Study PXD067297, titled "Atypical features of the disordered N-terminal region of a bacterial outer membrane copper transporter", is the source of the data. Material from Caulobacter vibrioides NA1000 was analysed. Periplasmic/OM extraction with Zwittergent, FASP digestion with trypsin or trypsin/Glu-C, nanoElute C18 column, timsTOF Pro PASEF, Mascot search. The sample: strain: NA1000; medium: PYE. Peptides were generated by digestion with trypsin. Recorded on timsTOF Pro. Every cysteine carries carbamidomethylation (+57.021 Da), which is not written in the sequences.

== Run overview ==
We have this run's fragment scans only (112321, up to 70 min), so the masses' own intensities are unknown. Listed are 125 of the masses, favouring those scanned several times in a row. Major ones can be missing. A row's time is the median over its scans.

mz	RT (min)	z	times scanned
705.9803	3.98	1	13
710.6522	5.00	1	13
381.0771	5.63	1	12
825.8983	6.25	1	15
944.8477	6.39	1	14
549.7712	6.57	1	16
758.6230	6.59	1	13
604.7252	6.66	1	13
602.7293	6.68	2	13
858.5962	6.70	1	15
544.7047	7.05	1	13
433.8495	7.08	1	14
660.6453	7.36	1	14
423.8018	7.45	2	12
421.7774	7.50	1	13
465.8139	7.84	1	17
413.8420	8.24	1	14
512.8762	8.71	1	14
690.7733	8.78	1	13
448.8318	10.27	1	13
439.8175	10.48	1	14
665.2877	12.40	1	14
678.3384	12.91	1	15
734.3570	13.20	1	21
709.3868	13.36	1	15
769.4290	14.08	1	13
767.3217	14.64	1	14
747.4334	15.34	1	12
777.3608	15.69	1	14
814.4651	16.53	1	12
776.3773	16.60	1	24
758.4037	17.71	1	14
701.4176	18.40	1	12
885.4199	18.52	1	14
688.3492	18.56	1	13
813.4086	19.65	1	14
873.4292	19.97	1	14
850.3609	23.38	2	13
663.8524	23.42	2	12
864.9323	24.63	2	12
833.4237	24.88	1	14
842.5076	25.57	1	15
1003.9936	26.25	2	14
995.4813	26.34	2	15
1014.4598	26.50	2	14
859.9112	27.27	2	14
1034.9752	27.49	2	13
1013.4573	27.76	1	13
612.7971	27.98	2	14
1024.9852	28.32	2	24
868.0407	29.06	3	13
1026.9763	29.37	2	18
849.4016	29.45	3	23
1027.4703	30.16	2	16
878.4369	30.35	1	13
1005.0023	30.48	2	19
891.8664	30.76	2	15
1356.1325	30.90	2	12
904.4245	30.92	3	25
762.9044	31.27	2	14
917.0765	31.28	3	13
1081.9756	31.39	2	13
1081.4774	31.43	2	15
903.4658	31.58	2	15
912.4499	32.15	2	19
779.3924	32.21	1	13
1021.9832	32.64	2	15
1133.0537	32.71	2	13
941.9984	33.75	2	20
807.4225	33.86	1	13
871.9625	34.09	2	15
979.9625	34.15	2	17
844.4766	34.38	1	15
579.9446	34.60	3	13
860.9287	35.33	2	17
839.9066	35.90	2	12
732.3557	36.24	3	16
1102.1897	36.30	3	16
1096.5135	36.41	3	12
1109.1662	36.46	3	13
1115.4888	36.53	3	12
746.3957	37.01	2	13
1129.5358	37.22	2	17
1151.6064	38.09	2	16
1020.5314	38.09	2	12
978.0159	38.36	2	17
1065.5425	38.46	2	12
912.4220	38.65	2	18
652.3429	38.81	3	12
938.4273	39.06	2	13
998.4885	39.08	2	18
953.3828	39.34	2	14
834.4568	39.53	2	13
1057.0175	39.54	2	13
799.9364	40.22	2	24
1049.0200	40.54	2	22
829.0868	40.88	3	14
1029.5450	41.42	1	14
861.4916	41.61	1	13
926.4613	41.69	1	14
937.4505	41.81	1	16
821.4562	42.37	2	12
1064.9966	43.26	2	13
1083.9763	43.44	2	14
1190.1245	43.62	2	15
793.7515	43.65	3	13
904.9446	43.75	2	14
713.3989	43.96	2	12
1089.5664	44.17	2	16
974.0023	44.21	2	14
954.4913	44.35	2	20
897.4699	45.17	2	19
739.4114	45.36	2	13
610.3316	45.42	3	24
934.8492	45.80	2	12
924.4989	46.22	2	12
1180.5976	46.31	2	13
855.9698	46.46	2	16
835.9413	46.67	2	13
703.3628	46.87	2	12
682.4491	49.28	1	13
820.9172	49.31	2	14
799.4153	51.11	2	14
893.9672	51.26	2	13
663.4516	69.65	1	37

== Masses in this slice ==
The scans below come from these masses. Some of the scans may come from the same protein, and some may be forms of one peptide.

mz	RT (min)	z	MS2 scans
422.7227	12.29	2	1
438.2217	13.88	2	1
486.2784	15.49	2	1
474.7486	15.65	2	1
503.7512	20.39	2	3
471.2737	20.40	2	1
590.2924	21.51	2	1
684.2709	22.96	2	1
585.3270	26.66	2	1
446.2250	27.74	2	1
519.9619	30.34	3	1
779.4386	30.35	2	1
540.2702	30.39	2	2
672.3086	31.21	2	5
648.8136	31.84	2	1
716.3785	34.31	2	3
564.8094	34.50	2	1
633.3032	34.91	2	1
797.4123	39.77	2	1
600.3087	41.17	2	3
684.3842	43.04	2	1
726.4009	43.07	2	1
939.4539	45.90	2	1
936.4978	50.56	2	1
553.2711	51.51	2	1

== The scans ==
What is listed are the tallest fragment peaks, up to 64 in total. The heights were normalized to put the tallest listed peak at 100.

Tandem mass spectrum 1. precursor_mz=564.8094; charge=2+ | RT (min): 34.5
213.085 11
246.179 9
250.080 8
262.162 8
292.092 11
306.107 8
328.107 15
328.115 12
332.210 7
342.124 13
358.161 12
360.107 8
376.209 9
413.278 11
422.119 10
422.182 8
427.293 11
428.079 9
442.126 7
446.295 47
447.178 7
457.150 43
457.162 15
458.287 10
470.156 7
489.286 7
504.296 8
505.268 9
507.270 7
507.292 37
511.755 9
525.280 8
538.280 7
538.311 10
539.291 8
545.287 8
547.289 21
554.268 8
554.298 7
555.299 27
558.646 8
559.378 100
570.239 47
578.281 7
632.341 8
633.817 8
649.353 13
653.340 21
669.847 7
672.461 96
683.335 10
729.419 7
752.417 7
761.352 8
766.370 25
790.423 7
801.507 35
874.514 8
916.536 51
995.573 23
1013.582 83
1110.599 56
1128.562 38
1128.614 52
Best match: DPDEIITVVK
Estimated confidence: confident
Not ruled out: n/a
Source protein: NADP-dependent malic enzyme (CCNA_03663, A0A0H3CFK2)
Peak labels: 246.179 y2, 446.295 y4, 559.378 y5, 672.461 y6, 801.507 y7, 916.536 y8, 1013.582 y9, 507.292 y9++, 213.085 b2, 328.115 b3, 457.162 b4, 570.239 b5, 683.335 b6, 995.573 y9-H2O, 766.370 b7-H2O, 1128.614 p, 358.161 int. DEI, 427.293 int. IITV

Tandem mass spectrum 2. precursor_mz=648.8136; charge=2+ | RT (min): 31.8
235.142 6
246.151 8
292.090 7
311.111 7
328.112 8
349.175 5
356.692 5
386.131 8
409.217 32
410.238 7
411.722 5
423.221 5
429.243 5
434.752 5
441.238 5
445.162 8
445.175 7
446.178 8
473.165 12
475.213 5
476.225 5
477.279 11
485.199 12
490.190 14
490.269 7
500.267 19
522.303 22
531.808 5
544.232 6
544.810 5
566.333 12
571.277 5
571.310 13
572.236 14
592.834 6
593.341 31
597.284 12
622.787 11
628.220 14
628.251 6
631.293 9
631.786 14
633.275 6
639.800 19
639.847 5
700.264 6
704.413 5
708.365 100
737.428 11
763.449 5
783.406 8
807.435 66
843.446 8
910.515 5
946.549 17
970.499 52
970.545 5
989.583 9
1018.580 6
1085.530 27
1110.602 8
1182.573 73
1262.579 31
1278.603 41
Best match: NPDYVDALYAR
Estimated confidence: confident
Not ruled out: n/a
Source protein: NADP-dependent malic enzyme (CCNA_03663, A0A0H3CFK2)
Peak labels: 409.217 y3, 522.303 y4, 593.341 y5, 708.365 y6, 807.435 y7, 970.499 y8, 1085.530 y9, 1182.573 y10, 490.190 b4, 473.165 b4-NH3, 572.236 b5-NH3, 639.800 p-H2O++

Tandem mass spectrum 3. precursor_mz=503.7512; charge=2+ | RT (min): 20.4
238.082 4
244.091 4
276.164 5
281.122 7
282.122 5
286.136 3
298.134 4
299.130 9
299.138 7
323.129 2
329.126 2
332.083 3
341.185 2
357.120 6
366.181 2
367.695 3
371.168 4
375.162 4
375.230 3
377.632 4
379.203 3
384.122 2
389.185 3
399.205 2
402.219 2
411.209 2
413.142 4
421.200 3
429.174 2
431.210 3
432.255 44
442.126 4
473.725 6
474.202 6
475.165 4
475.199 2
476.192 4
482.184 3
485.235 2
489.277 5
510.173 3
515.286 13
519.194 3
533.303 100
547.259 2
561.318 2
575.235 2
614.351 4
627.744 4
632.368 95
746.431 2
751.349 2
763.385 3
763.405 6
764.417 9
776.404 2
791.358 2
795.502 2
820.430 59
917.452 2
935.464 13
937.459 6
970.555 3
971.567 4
Best match: ADGMVTGVTR
Estimated confidence: confident
Not ruled out: n/a
Source protein: NADP-dependent malic enzyme (CCNA_03663, A0A0H3CFK2)
Peak labels: 276.164 y2, 375.230 y3, 432.255 y4, 533.303 y5, 632.368 y6, 763.405 y7, 820.430 y8, 935.464 y9, 244.091 b3, 474.202 b5, 575.235 b6, 515.286 y5-H2O, 614.351 y6-H2O, 917.452 y9-H2O, 357.120 b4-H2O, 389.185 int. GMVT

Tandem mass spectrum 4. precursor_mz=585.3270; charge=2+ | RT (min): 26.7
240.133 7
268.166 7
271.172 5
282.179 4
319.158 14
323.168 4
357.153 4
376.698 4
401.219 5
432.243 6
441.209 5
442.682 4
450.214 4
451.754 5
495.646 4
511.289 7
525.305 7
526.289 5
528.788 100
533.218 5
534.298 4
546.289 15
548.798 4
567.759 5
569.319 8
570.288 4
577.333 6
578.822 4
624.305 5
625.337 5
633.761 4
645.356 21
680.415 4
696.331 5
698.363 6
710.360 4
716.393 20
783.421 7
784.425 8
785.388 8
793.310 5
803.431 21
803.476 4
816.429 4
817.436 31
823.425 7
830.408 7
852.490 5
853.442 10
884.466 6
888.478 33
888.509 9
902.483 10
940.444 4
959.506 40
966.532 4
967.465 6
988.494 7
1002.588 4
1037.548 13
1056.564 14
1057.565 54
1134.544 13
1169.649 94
Best match: LPAATAVNIDGK
Estimated confidence: confident
Not ruled out: n/a
Source protein: Endonuclease (CCNA_00579, A0A0H3C426)
Peak labels: 319.158 y3, 432.243 y4, 546.289 y5, 645.356 y6, 716.393 y7, 817.436 y8, 888.478 y9, 959.506 y10, 1056.564 y11, 528.788 y11++, 282.179 b3, 525.305 b6, 966.532 b10, 1169.649 p, 240.133 int. PAA, 511.289 int. PAATAV

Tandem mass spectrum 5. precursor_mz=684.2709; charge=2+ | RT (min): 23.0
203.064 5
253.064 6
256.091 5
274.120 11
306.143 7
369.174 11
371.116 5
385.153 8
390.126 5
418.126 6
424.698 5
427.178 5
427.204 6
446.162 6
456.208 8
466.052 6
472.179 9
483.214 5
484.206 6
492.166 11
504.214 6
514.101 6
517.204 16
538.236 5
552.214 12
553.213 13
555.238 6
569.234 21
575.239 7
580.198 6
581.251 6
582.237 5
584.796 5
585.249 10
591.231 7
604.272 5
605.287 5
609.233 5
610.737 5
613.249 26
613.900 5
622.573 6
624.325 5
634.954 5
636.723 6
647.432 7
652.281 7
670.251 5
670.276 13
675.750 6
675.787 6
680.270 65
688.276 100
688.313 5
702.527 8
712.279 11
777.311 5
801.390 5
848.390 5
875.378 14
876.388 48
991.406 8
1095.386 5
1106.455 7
Best match: MAAYDQPVDDGEG
Estimated confidence: confident
Not ruled out: n/a
Source protein: NADP-dependent malic enzyme (CCNA_03663, A0A0H3CFK2)
Peak labels: 492.166 y5, 591.231 y6, 688.276 y7, 274.120 b3, 552.214 b5, 680.270 b6, 777.311 b7, 876.388 b8, 991.406 b9, 1106.455 b10, 670.276 y7-H2O, 848.390 a8, 675.750 p-NH3++, 306.143 int. AAY, 427.178 int. PVDD, 484.206 int. PVDDG, 613.249 int. PVDDGE

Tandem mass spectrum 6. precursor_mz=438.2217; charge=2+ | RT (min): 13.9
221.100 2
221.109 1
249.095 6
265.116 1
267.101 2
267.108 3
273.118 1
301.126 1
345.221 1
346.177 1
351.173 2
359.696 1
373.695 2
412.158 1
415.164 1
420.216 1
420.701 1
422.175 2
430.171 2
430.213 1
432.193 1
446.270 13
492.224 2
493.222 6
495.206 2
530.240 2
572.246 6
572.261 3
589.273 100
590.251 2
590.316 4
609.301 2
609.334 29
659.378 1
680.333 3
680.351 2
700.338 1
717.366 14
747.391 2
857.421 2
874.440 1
Best match: EHYTVAR
Estimated confidence: probable
Not ruled out: n/a
Source protein: ATP synthase subunit beta (atpD, Q9A2V9)
Peak labels: 345.221 y3, 446.270 y4, 609.334 y5, 373.695 y6++, 267.108 b2, 430.171 b3, 249.095 b2-H2O, 412.158 b3-H2O

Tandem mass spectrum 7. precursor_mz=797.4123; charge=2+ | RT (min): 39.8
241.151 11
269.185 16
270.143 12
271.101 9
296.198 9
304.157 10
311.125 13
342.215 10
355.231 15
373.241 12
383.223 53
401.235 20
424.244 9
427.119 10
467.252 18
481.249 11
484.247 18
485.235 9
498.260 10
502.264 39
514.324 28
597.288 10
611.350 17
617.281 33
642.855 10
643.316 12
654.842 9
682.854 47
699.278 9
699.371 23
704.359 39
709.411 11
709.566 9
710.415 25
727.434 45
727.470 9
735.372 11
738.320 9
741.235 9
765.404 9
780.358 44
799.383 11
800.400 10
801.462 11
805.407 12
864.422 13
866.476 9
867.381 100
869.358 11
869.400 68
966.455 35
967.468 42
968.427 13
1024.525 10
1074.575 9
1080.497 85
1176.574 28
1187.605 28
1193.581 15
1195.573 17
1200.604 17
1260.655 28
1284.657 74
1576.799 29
Best match: SVTLLNVSYDPTRE
Estimated confidence: confident
Not ruled out: n/a
Source protein: ABC-type sulfate transport system, periplasmic component (CCNA_00288, A0A0H3C475)
Peak labels: 304.157 y2, 502.264 y4, 617.281 y5, 780.358 y6, 867.381 y7, 966.455 y8, 1080.497 y9, 1193.581 y10, 597.288 y10++, 704.359 y12++, 401.235 b4, 514.324 b5, 727.434 b7, 484.247 y4-H2O, 485.235 y4-NH3, 1176.574 y10-NH3, 270.143 b3-H2O, 383.223 b4-H2O, 611.350 b6-NH3, 709.411 b7-H2O, 710.415 b7-NH3

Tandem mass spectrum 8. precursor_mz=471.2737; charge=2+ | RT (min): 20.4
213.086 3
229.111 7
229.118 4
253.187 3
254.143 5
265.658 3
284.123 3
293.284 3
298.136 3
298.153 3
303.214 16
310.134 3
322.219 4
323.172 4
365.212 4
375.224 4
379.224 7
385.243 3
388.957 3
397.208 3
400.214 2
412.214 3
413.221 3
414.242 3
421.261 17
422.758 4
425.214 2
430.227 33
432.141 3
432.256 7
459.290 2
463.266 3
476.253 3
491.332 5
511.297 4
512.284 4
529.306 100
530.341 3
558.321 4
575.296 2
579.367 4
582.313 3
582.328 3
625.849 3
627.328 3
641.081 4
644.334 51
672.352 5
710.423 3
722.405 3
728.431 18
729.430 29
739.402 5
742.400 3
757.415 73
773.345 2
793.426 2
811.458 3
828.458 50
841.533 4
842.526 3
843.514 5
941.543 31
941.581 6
Best match: LALDPEKR
Estimated confidence: confident
Not ruled out: n/a
Source protein: NADP-dependent malic enzyme (CCNA_03663, A0A0H3CFK2)
Peak labels: 303.214 y2, 432.256 y3, 529.306 y4, 644.334 y5, 757.415 y6, 828.458 y7, 414.242 y3-H2O, 511.297 y4-H2O, 512.284 y4-NH3, 739.402 y6-H2O, 941.543 p, 213.086 int. DP, 229.118 int. LD, 397.208 int. ALDP

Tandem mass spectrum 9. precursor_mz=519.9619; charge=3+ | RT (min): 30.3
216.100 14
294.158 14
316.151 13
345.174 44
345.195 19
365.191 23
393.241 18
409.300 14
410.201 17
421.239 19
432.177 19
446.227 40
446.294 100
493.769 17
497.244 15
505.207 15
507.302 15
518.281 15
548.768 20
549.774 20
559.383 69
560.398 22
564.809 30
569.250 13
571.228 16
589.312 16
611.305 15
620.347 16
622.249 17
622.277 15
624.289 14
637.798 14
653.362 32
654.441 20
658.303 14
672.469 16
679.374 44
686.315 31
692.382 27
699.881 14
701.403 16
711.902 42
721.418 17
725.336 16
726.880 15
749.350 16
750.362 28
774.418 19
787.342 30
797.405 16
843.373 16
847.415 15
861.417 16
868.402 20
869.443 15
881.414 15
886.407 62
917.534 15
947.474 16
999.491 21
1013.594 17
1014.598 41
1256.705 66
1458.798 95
Compared with scan 1, this peptide measures about 429.26 Da heavier. The peaks in common include that scan's y4, y5, y6, y9 and y9++. Moved by the same mass: that scan's b4 to 886.407 (b8 here), b5 to 999.491 (b9 here).
Best match: VTTKDPDEIITVVK
Estimated confidence: confident
Not ruled out: n/a
Source protein: NADP-dependent malic enzyme (CCNA_03663, A0A0H3CFK2)
Peak labels: 446.294 y4, 559.383 y5, 672.469 y6, 1013.594 y9, 507.302 y9++, 564.809 y10++, 1256.705 y11, 679.374 y12++, 1458.798 y13, 886.407 b8, 999.491 b9, 620.347 y11-NH3++, 868.402 b8-H2O, 345.174 int. TKD

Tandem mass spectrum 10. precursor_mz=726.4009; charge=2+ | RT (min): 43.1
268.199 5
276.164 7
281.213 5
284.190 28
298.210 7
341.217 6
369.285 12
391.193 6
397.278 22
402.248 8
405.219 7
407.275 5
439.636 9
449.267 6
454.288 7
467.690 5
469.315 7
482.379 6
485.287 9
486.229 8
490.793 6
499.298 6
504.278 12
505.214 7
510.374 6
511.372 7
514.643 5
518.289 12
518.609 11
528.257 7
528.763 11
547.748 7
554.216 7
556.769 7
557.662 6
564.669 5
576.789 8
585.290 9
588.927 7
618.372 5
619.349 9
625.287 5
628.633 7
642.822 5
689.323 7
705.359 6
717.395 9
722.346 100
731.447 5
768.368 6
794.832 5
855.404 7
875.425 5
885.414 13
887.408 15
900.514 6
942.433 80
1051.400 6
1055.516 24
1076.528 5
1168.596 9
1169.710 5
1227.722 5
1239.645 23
Best match: LVALIGYPAYDTR
Estimated confidence: confident
Not ruled out: n/a
Source protein: Endonuclease (CCNA_00579, A0A0H3C426)
Peak labels: 276.164 y2, 391.193 y3, 625.287 y5, 722.346 y6, 885.414 y7, 942.433 y8, 1055.516 y9, 528.257 y9++, 1168.596 y10, 1239.645 y11, 397.278 b4, 510.374 b5, 369.285 a4, 717.395 p-H2O++, 298.210 int. ALI

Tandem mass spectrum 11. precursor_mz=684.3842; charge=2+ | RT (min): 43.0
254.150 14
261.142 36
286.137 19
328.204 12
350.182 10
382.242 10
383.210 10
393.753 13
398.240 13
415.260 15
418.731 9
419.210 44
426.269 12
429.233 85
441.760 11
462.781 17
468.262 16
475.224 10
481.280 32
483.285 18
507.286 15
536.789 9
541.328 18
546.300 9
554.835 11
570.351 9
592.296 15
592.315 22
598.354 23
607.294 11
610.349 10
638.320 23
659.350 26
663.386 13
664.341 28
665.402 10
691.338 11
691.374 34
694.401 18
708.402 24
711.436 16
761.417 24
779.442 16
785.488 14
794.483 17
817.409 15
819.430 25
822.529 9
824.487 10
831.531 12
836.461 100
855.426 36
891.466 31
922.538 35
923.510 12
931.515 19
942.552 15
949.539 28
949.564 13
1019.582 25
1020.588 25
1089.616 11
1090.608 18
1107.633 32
Best match: VVLNGPGAAGIASLE
Estimated confidence: probable
Not ruled out: n/a
Source protein: NADP-dependent malic enzyme (CCNA_03663, A0A0H3CFK2)
Peak labels: 261.142 y2, 419.210 y4, 426.269 b4, 483.285 b5, 708.402 b8, 779.442 b9, 836.461 b10, 949.539 b11, 1020.588 b12, 1107.633 b13, 691.374 b8-NH3, 761.417 b9-H2O, 819.430 b10-NH3, 1089.616 b13-H2O, 1090.608 b13-NH3

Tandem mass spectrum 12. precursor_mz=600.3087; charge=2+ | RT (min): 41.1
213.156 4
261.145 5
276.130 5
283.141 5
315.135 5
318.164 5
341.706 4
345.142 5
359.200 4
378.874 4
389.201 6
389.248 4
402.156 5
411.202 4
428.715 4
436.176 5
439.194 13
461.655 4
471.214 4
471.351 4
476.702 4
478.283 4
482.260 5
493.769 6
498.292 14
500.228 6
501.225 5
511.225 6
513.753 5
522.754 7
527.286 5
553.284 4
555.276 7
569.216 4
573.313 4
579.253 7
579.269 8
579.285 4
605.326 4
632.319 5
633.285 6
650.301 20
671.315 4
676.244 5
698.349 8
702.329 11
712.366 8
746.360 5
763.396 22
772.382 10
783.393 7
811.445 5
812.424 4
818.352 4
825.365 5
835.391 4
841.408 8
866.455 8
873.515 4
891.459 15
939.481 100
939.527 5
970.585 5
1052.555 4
Best match: LVGLDPDTAGLE
Estimated confidence: confident
Not ruled out: n/a
Source protein: NADP-dependent malic enzyme (CCNA_03663, A0A0H3CFK2)
Peak labels: 261.145 y2, 318.164 y3, 389.201 y4, 702.329 y7, 213.156 b2, 498.292 b5, 939.481 b10, 1052.555 b11, 345.142 int. DTAG, 555.276 int. PDTAGL

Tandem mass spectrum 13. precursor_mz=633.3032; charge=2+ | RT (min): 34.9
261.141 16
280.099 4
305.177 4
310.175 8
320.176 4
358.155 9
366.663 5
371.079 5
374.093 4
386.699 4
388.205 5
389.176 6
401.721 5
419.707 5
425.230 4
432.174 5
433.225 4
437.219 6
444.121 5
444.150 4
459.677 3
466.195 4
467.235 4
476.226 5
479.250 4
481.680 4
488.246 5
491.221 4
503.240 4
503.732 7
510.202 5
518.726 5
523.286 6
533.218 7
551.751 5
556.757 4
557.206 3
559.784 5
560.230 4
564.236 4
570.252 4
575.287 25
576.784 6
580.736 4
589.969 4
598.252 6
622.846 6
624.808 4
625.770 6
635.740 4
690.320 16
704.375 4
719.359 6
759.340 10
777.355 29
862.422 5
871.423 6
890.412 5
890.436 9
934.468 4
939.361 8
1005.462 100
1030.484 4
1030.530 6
Best match: RFGDVDSIDIE
Estimated confidence: confident
Not ruled out: n/a
Source protein: NADP-dependent malic enzyme (CCNA_03663, A0A0H3CFK2)
Peak labels: 261.141 y2, 476.226 b4, 575.287 b5, 690.320 b6, 777.355 b7, 389.176 b7++, 890.436 b8, 1005.462 b9, 503.240 b9++, 559.784 b10++, 358.155 y3-H2O, 759.340 b7-H2O

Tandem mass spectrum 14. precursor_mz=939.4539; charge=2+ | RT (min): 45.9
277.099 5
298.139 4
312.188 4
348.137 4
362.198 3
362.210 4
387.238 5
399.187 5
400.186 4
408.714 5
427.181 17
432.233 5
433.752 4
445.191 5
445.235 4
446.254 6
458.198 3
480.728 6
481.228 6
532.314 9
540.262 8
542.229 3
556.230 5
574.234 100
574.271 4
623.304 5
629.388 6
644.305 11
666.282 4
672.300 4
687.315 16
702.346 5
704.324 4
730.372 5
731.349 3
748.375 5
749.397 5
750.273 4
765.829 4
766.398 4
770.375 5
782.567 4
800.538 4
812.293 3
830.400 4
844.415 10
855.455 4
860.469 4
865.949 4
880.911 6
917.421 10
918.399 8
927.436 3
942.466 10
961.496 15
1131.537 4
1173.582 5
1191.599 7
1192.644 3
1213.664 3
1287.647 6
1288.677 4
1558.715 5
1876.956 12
Best match: TIFVADTNVTELPEAEE
Estimated confidence: possible
Not ruled out: TLFVADTNVTELPEAEE, possible
Source protein: NADP-dependent malic enzyme (CCNA_03663, A0A0H3CFK2)
Peak labels, assuming the first: 277.099 y2, 348.137 y3, 574.234 y5, 687.315 y6, 917.421 y8, 362.210 b3, 532.314 b5, 748.375 b7, 961.496 b9, 1191.599 b11, 556.230 y5-H2O, 730.372 b7-H2O, 844.415 b8-H2O, 1173.582 b11-H2O, 1287.647 b12-NH3, 298.139 int. PEA, 427.181 int. PEAE

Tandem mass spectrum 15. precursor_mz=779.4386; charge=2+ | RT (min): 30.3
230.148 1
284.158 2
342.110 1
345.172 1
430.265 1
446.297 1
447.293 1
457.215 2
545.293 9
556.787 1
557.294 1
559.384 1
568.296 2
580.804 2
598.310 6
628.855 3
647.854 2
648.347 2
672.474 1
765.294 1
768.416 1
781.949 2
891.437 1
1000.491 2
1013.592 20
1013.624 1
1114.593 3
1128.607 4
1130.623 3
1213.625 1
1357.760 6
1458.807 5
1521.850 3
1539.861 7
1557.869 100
Same neutral mass as scan 9, at another charge and at about the same time. Recurring here: that scan's y4, y5, y6, y9 and y13.
Best match: VTTKDPDEIITVVK
Estimated confidence: confident
Not ruled out: n/a
Source protein: NADP-dependent malic enzyme (CCNA_03663, A0A0H3CFK2)
Peak labels: 446.297 y4, 559.384 y5, 672.474 y6, 1013.592 y9, 1128.607 y10, 628.855 y11++, 1357.760 y12, 1458.807 y13, 430.265 b4, 545.293 b5, 556.787 b10++, 1213.625 b11, 284.158 b3-H2O, 598.310 b11-H2O++, 647.854 b12-H2O++, 648.347 b12-NH3++, 1557.869 p, 568.296 int. PDEII, 557.294 b10++ 13C

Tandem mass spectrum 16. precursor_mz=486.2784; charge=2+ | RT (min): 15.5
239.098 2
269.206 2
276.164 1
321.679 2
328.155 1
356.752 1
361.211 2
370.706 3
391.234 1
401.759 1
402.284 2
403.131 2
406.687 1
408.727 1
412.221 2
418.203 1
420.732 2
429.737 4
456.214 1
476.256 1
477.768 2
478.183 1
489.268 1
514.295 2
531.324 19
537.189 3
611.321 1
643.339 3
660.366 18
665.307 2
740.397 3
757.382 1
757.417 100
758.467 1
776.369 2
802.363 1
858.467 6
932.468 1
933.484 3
Best match: ITPEEVKR
Estimated confidence: confident
Not ruled out: n/a
Source protein: NADP-dependent malic enzyme (CCNA_03663, A0A0H3CFK2)
Peak labels: 402.284 y3, 531.324 y4, 660.366 y5, 757.417 y6, 858.467 y7, 429.737 y7++, 514.295 y4-NH3, 643.339 y5-NH3, 321.679 y5-H2O++, 740.397 y6-NH3, 420.732 y7-H2O++, 477.768 p-NH3++

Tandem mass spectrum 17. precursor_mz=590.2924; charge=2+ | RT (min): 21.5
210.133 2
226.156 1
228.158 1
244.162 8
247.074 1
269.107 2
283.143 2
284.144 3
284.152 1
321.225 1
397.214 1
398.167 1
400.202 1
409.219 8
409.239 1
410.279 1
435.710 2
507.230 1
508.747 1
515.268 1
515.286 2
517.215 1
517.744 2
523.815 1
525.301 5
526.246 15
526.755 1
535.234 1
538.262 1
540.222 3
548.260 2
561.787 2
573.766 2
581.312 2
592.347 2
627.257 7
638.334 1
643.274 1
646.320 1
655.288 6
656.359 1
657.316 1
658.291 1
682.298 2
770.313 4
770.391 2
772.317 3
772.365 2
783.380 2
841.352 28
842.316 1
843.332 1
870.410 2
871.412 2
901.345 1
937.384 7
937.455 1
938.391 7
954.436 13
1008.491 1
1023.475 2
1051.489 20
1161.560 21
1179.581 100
Best match: KPIADMDAYR
Estimated confidence: confident
Not ruled out: n/a
Source protein: NADP-dependent malic enzyme (CCNA_03663, A0A0H3CFK2)
Peak labels: 409.219 y3, 655.288 y5, 770.313 y6, 841.352 y7, 954.436 y8, 1051.489 y9, 526.246 y9++, 226.156 b2, 410.279 b4, 525.301 b5, 321.225 b3-H2O, 638.334 b6-H2O, 1179.581 p, 643.274 int. PIADMD
Looks chimeric with: FYSHMGVDPK (2+, m/z 590.77): 515.286 y5, 535.234 b4, 646.320 y6, 783.380 y7, 870.410 y8, 937.384 b8

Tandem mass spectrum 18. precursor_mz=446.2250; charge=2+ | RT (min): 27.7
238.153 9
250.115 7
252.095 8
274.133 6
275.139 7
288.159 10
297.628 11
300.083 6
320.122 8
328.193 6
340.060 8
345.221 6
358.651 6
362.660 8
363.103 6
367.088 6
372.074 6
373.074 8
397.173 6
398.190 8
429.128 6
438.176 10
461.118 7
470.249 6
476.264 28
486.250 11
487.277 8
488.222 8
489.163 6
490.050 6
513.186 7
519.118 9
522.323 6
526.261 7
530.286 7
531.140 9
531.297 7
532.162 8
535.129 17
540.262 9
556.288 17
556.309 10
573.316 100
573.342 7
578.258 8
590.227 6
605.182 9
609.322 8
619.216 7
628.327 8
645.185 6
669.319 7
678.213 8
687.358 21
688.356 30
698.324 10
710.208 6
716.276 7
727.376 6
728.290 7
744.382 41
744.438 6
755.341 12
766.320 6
Best match: FGNPMGLR
Estimated confidence: confident
Not ruled out: n/a
Source protein: NADP-dependent malic enzyme (CCNA_03663, A0A0H3CFK2)
Peak labels: 345.221 y3, 476.264 y4, 573.316 y5, 687.358 y6, 744.382 y7, 556.288 y5-NH3

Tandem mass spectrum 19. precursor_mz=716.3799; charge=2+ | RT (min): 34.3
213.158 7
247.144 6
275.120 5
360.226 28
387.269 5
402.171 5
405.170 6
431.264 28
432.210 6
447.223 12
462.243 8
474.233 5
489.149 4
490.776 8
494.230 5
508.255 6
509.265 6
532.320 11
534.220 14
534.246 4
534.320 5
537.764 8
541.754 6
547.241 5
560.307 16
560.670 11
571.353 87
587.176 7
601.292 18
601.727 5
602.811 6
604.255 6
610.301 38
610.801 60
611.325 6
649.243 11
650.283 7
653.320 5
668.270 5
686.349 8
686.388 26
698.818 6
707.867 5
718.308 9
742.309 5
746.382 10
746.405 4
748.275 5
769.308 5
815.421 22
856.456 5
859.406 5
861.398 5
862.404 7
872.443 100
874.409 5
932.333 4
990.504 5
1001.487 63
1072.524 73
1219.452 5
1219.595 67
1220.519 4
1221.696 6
Best match: IVFAEGEDPSVIR
Estimated confidence: confident
Not ruled out: n/a
Source protein: NADP-dependent malic enzyme (CCNA_03663, A0A0H3CFK2)
Peak labels: 387.269 y3, 571.353 y5, 686.388 y6, 815.421 y7, 872.443 y8, 1001.487 y9, 1072.524 y10, 1219.595 y11, 610.301 y11++, 213.158 b2, 360.226 b3, 431.264 b4, 560.307 b5, 746.382 b7, 861.398 b8, 601.292 y11-H2O++, 707.867 p-NH3++, 247.144 int. VF, 447.223 int. VFAE

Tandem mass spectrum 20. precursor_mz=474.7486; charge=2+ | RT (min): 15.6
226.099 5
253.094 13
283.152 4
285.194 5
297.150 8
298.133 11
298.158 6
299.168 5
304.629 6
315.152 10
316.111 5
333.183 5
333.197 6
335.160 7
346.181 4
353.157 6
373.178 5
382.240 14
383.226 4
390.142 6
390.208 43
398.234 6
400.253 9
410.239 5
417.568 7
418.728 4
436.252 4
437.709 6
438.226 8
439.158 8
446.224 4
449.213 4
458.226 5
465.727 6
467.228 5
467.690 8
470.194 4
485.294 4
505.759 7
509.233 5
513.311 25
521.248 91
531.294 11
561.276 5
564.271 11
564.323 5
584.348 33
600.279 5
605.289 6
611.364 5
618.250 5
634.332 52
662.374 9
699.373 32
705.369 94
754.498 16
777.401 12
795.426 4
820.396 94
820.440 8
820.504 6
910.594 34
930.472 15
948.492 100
Best match: KDAIMGTGR
Estimated confidence: confident
Not ruled out: n/a
Source protein: NADP-dependent malic enzyme (CCNA_03663, A0A0H3CFK2)
Peak labels: 333.183 y3, 390.208 y4, 521.248 y5, 634.332 y6, 705.369 y7, 820.396 y8, 373.178 y4-NH3, 410.239 b4-H2O, 948.492 p

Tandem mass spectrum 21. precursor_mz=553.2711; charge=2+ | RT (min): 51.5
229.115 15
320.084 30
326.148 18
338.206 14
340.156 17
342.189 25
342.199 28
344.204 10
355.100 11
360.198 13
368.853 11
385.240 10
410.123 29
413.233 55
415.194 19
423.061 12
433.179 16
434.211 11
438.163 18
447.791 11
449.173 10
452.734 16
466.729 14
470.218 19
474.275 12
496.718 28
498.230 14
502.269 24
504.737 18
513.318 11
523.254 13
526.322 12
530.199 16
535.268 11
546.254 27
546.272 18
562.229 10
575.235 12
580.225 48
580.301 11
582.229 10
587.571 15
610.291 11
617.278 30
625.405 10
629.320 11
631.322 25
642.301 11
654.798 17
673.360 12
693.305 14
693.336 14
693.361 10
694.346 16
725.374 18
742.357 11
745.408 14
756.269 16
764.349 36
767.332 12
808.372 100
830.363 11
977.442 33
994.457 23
Best match: DIIAILGM[Oxidation]DE
Estimated confidence: probable
Not ruled out: n/a
Source protein: ATP synthase subunit beta (atpD, Q9A2V9)
Peak labels: 410.123 y3, 580.225 y5, 693.305 y6, 764.349 y7, 229.115 b2, 342.199 b3, 413.233 b4, 526.322 b5, 385.240 a4

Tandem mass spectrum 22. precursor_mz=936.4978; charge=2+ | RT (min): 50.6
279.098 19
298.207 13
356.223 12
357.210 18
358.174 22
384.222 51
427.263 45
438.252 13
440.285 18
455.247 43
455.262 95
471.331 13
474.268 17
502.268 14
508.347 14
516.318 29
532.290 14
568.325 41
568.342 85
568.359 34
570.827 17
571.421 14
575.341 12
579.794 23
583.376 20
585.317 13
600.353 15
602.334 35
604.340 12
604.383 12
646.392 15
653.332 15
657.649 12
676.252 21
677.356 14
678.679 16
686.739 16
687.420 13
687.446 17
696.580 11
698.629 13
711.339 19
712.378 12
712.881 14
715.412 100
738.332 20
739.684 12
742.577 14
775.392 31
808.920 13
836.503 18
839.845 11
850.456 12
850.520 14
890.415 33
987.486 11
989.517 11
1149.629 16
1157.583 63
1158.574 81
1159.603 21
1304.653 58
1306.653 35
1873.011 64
Best match: IAAQAIFPAVDPLDSTSR
Estimated confidence: probable
Not ruled out: n/a
Source protein: ATP synthase subunit beta (atpD, Q9A2V9)
Peak labels: 775.392 y7, 890.415 y8, 1157.583 y11, 1304.653 y12, 808.920 y15++, 384.222 b4, 455.262 b5, 568.342 b6, 715.412 b7, 427.263 a5, 687.420 a7

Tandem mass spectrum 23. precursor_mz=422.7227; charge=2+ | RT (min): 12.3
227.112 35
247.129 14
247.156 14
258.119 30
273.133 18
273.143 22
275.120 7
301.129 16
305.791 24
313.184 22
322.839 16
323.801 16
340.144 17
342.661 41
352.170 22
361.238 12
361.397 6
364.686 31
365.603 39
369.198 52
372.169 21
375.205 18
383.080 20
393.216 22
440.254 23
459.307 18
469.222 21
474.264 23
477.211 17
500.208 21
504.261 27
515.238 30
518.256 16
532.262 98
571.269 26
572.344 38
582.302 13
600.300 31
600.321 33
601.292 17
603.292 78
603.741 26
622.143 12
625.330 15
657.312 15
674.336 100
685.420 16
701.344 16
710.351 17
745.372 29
Best match: VAAAYHGR
Estimated confidence: confident
Not ruled out: n/a
Source protein: NADP-dependent malic enzyme (CCNA_03663, A0A0H3CFK2)
Peak labels: 369.198 y3, 532.262 y4, 603.292 y5, 674.336 y6, 745.372 y7, 313.184 b4, 352.170 y3-NH3, 515.238 y4-NH3, 258.119 y4-NH3++, 657.312 y6-NH3

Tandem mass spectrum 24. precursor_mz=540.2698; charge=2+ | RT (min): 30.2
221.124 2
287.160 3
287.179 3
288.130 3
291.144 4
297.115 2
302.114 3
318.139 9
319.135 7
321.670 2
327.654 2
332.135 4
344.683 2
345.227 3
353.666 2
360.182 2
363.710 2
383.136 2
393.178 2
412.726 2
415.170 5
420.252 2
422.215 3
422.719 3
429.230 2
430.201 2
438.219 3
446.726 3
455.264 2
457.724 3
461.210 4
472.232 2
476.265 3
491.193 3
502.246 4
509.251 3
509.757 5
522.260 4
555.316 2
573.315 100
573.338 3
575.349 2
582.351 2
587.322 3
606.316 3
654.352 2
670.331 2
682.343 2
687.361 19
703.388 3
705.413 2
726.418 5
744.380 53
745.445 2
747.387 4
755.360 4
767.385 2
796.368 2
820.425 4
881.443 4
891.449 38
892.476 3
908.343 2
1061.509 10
Against scan 18, the neutral mass is about 188.09 Da heavier. The peaks in common include that scan's y3, y4, y5, y6 and y7.
Best match: STFGNPMGLR
Estimated confidence: confident
Not ruled out: n/a
Source protein: NADP-dependent malic enzyme (CCNA_03663, A0A0H3CFK2)
Peak labels: 345.227 y3, 476.265 y4, 573.315 y5, 287.160 y5++, 687.361 y6, 744.380 y7, 891.449 y8, 393.178 b4, 670.331 y6-NH3, 318.139 b3-H2O

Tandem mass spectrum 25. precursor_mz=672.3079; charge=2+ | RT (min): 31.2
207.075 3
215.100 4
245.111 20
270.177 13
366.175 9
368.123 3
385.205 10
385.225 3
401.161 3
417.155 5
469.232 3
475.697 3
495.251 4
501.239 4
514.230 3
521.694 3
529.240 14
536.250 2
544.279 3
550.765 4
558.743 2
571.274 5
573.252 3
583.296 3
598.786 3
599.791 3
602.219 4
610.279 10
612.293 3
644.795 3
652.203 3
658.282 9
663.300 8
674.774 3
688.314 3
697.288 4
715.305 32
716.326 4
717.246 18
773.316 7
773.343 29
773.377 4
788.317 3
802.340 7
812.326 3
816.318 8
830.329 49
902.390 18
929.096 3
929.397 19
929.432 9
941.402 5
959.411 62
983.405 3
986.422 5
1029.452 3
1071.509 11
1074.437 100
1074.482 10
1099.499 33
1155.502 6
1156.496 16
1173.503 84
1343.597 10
Best match: GIVDGEYDHLPE
Estimated confidence: confident
Not ruled out: n/a
Source protein: ATP synthase subunit beta (atpD, Q9A2V9)
Peak labels: 245.111 y2, 495.251 y4, 610.279 y5, 773.343 y6, 902.390 y7, 959.411 y8, 1074.437 y9, 1173.503 y10, 270.177 b3, 385.205 b4, 571.274 b6, 986.422 b9, 1099.499 b10, 598.786 b11++, 941.402 y8-H2O, 1155.502 y10-H2O, 716.326 b7-H2O, 1071.509 a10, 663.300 p-H2O++, 215.100 int. VD, 366.175 int. DHL, 529.240 int. YDHL

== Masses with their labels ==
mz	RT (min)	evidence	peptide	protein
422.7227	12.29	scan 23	VAAAYHGR	NADP-dependent malic enzyme (A0A0H3CFK2)
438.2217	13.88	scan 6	EHYTVAR	atpD
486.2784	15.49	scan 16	ITPEEVKR	NADP-dependent malic enzyme (A0A0H3CFK2)
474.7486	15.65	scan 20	KDAIMGTGR	NADP-dependent malic enzyme (A0A0H3CFK2)
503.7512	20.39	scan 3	ADGMVTGVTR	NADP-dependent malic enzyme (A0A0H3CFK2)
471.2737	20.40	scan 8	LALDPEKR	NADP-dependent malic enzyme (A0A0H3CFK2)
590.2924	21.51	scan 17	KPIADMDAYR	NADP-dependent malic enzyme (A0A0H3CFK2)
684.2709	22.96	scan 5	MAAYDQPVDDGEG	NADP-dependent malic enzyme (A0A0H3CFK2)
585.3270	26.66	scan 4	LPAATAVNIDGK	Endonuclease (A0A0H3C426)
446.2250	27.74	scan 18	FGNPMGLR	NADP-dependent malic enzyme (A0A0H3CFK2)
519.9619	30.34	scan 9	VTTKDPDEIITVVK	NADP-dependent malic enzyme (A0A0H3CFK2)
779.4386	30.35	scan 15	VTTKDPDEIITVVK	NADP-dependent malic enzyme (A0A0H3CFK2)
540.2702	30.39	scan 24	STFGNPMGLR	NADP-dependent malic enzyme (A0A0H3CFK2)
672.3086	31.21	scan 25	GIVDGEYDHLPE	atpD
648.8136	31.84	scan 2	NPDYVDALYAR	NADP-dependent malic enzyme (A0A0H3CFK2)
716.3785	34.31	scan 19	IVFAEGEDPSVIR	NADP-dependent malic enzyme (A0A0H3CFK2)
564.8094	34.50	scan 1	DPDEIITVVK	NADP-dependent malic enzyme (A0A0H3CFK2)
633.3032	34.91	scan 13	RFGDVDSIDIE	NADP-dependent malic enzyme (A0A0H3CFK2)
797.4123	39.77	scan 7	SVTLLNVSYDPTRE	ABC-type sulfate transport system, periplasmic component (A0A0H3C475)
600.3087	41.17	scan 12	LVGLDPDTAGLE	NADP-dependent malic enzyme (A0A0H3CFK2)
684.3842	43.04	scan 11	VVLNGPGAAGIASLE	NADP-dependent malic enzyme (A0A0H3CFK2)
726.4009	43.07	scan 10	LVALIGYPAYDTR	Endonuclease (A0A0H3C426)
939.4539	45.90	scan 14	TIFVADTNVTELPEAEE (I or L uncertain)	NADP-dependent malic enzyme (A0A0H3CFK2)
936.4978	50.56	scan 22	IAAQAIFPAVDPLDSTSR	atpD
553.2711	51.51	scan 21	DIIAILGM[Oxidation]DE	atpD

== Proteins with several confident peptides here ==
- Scans 1, 2, 3, 5, 8, 9, 11, 12, 13, 14, 15, 16, 17, 18, 19, 20, 23 and 24: 17 peptides of NADP-dependent malic enzyme (CCNA_03663, A0A0H3CFK2). These scans cover residues 110-134, 200-214, 302-309, 312-320, 372-379, 417-426, 454-466, 494-505, 515-525, 557-566, 599-615, 642-651, 679-686 and 754-766 of its 766 residues.
- Scans 4 and 10: 2 peptides of Endonuclease (CCNA_00579, A0A0H3C426). These scans cover residues 176-188 and 359-370 of its 599 residues.
- Scans 6, 21, 22 and 25: 4 peptides of ATP synthase subunit beta (atpD, Q9A2V9). These scans cover residues 401-418, 428-434, 448-457 and 505-516 of its 539 residues.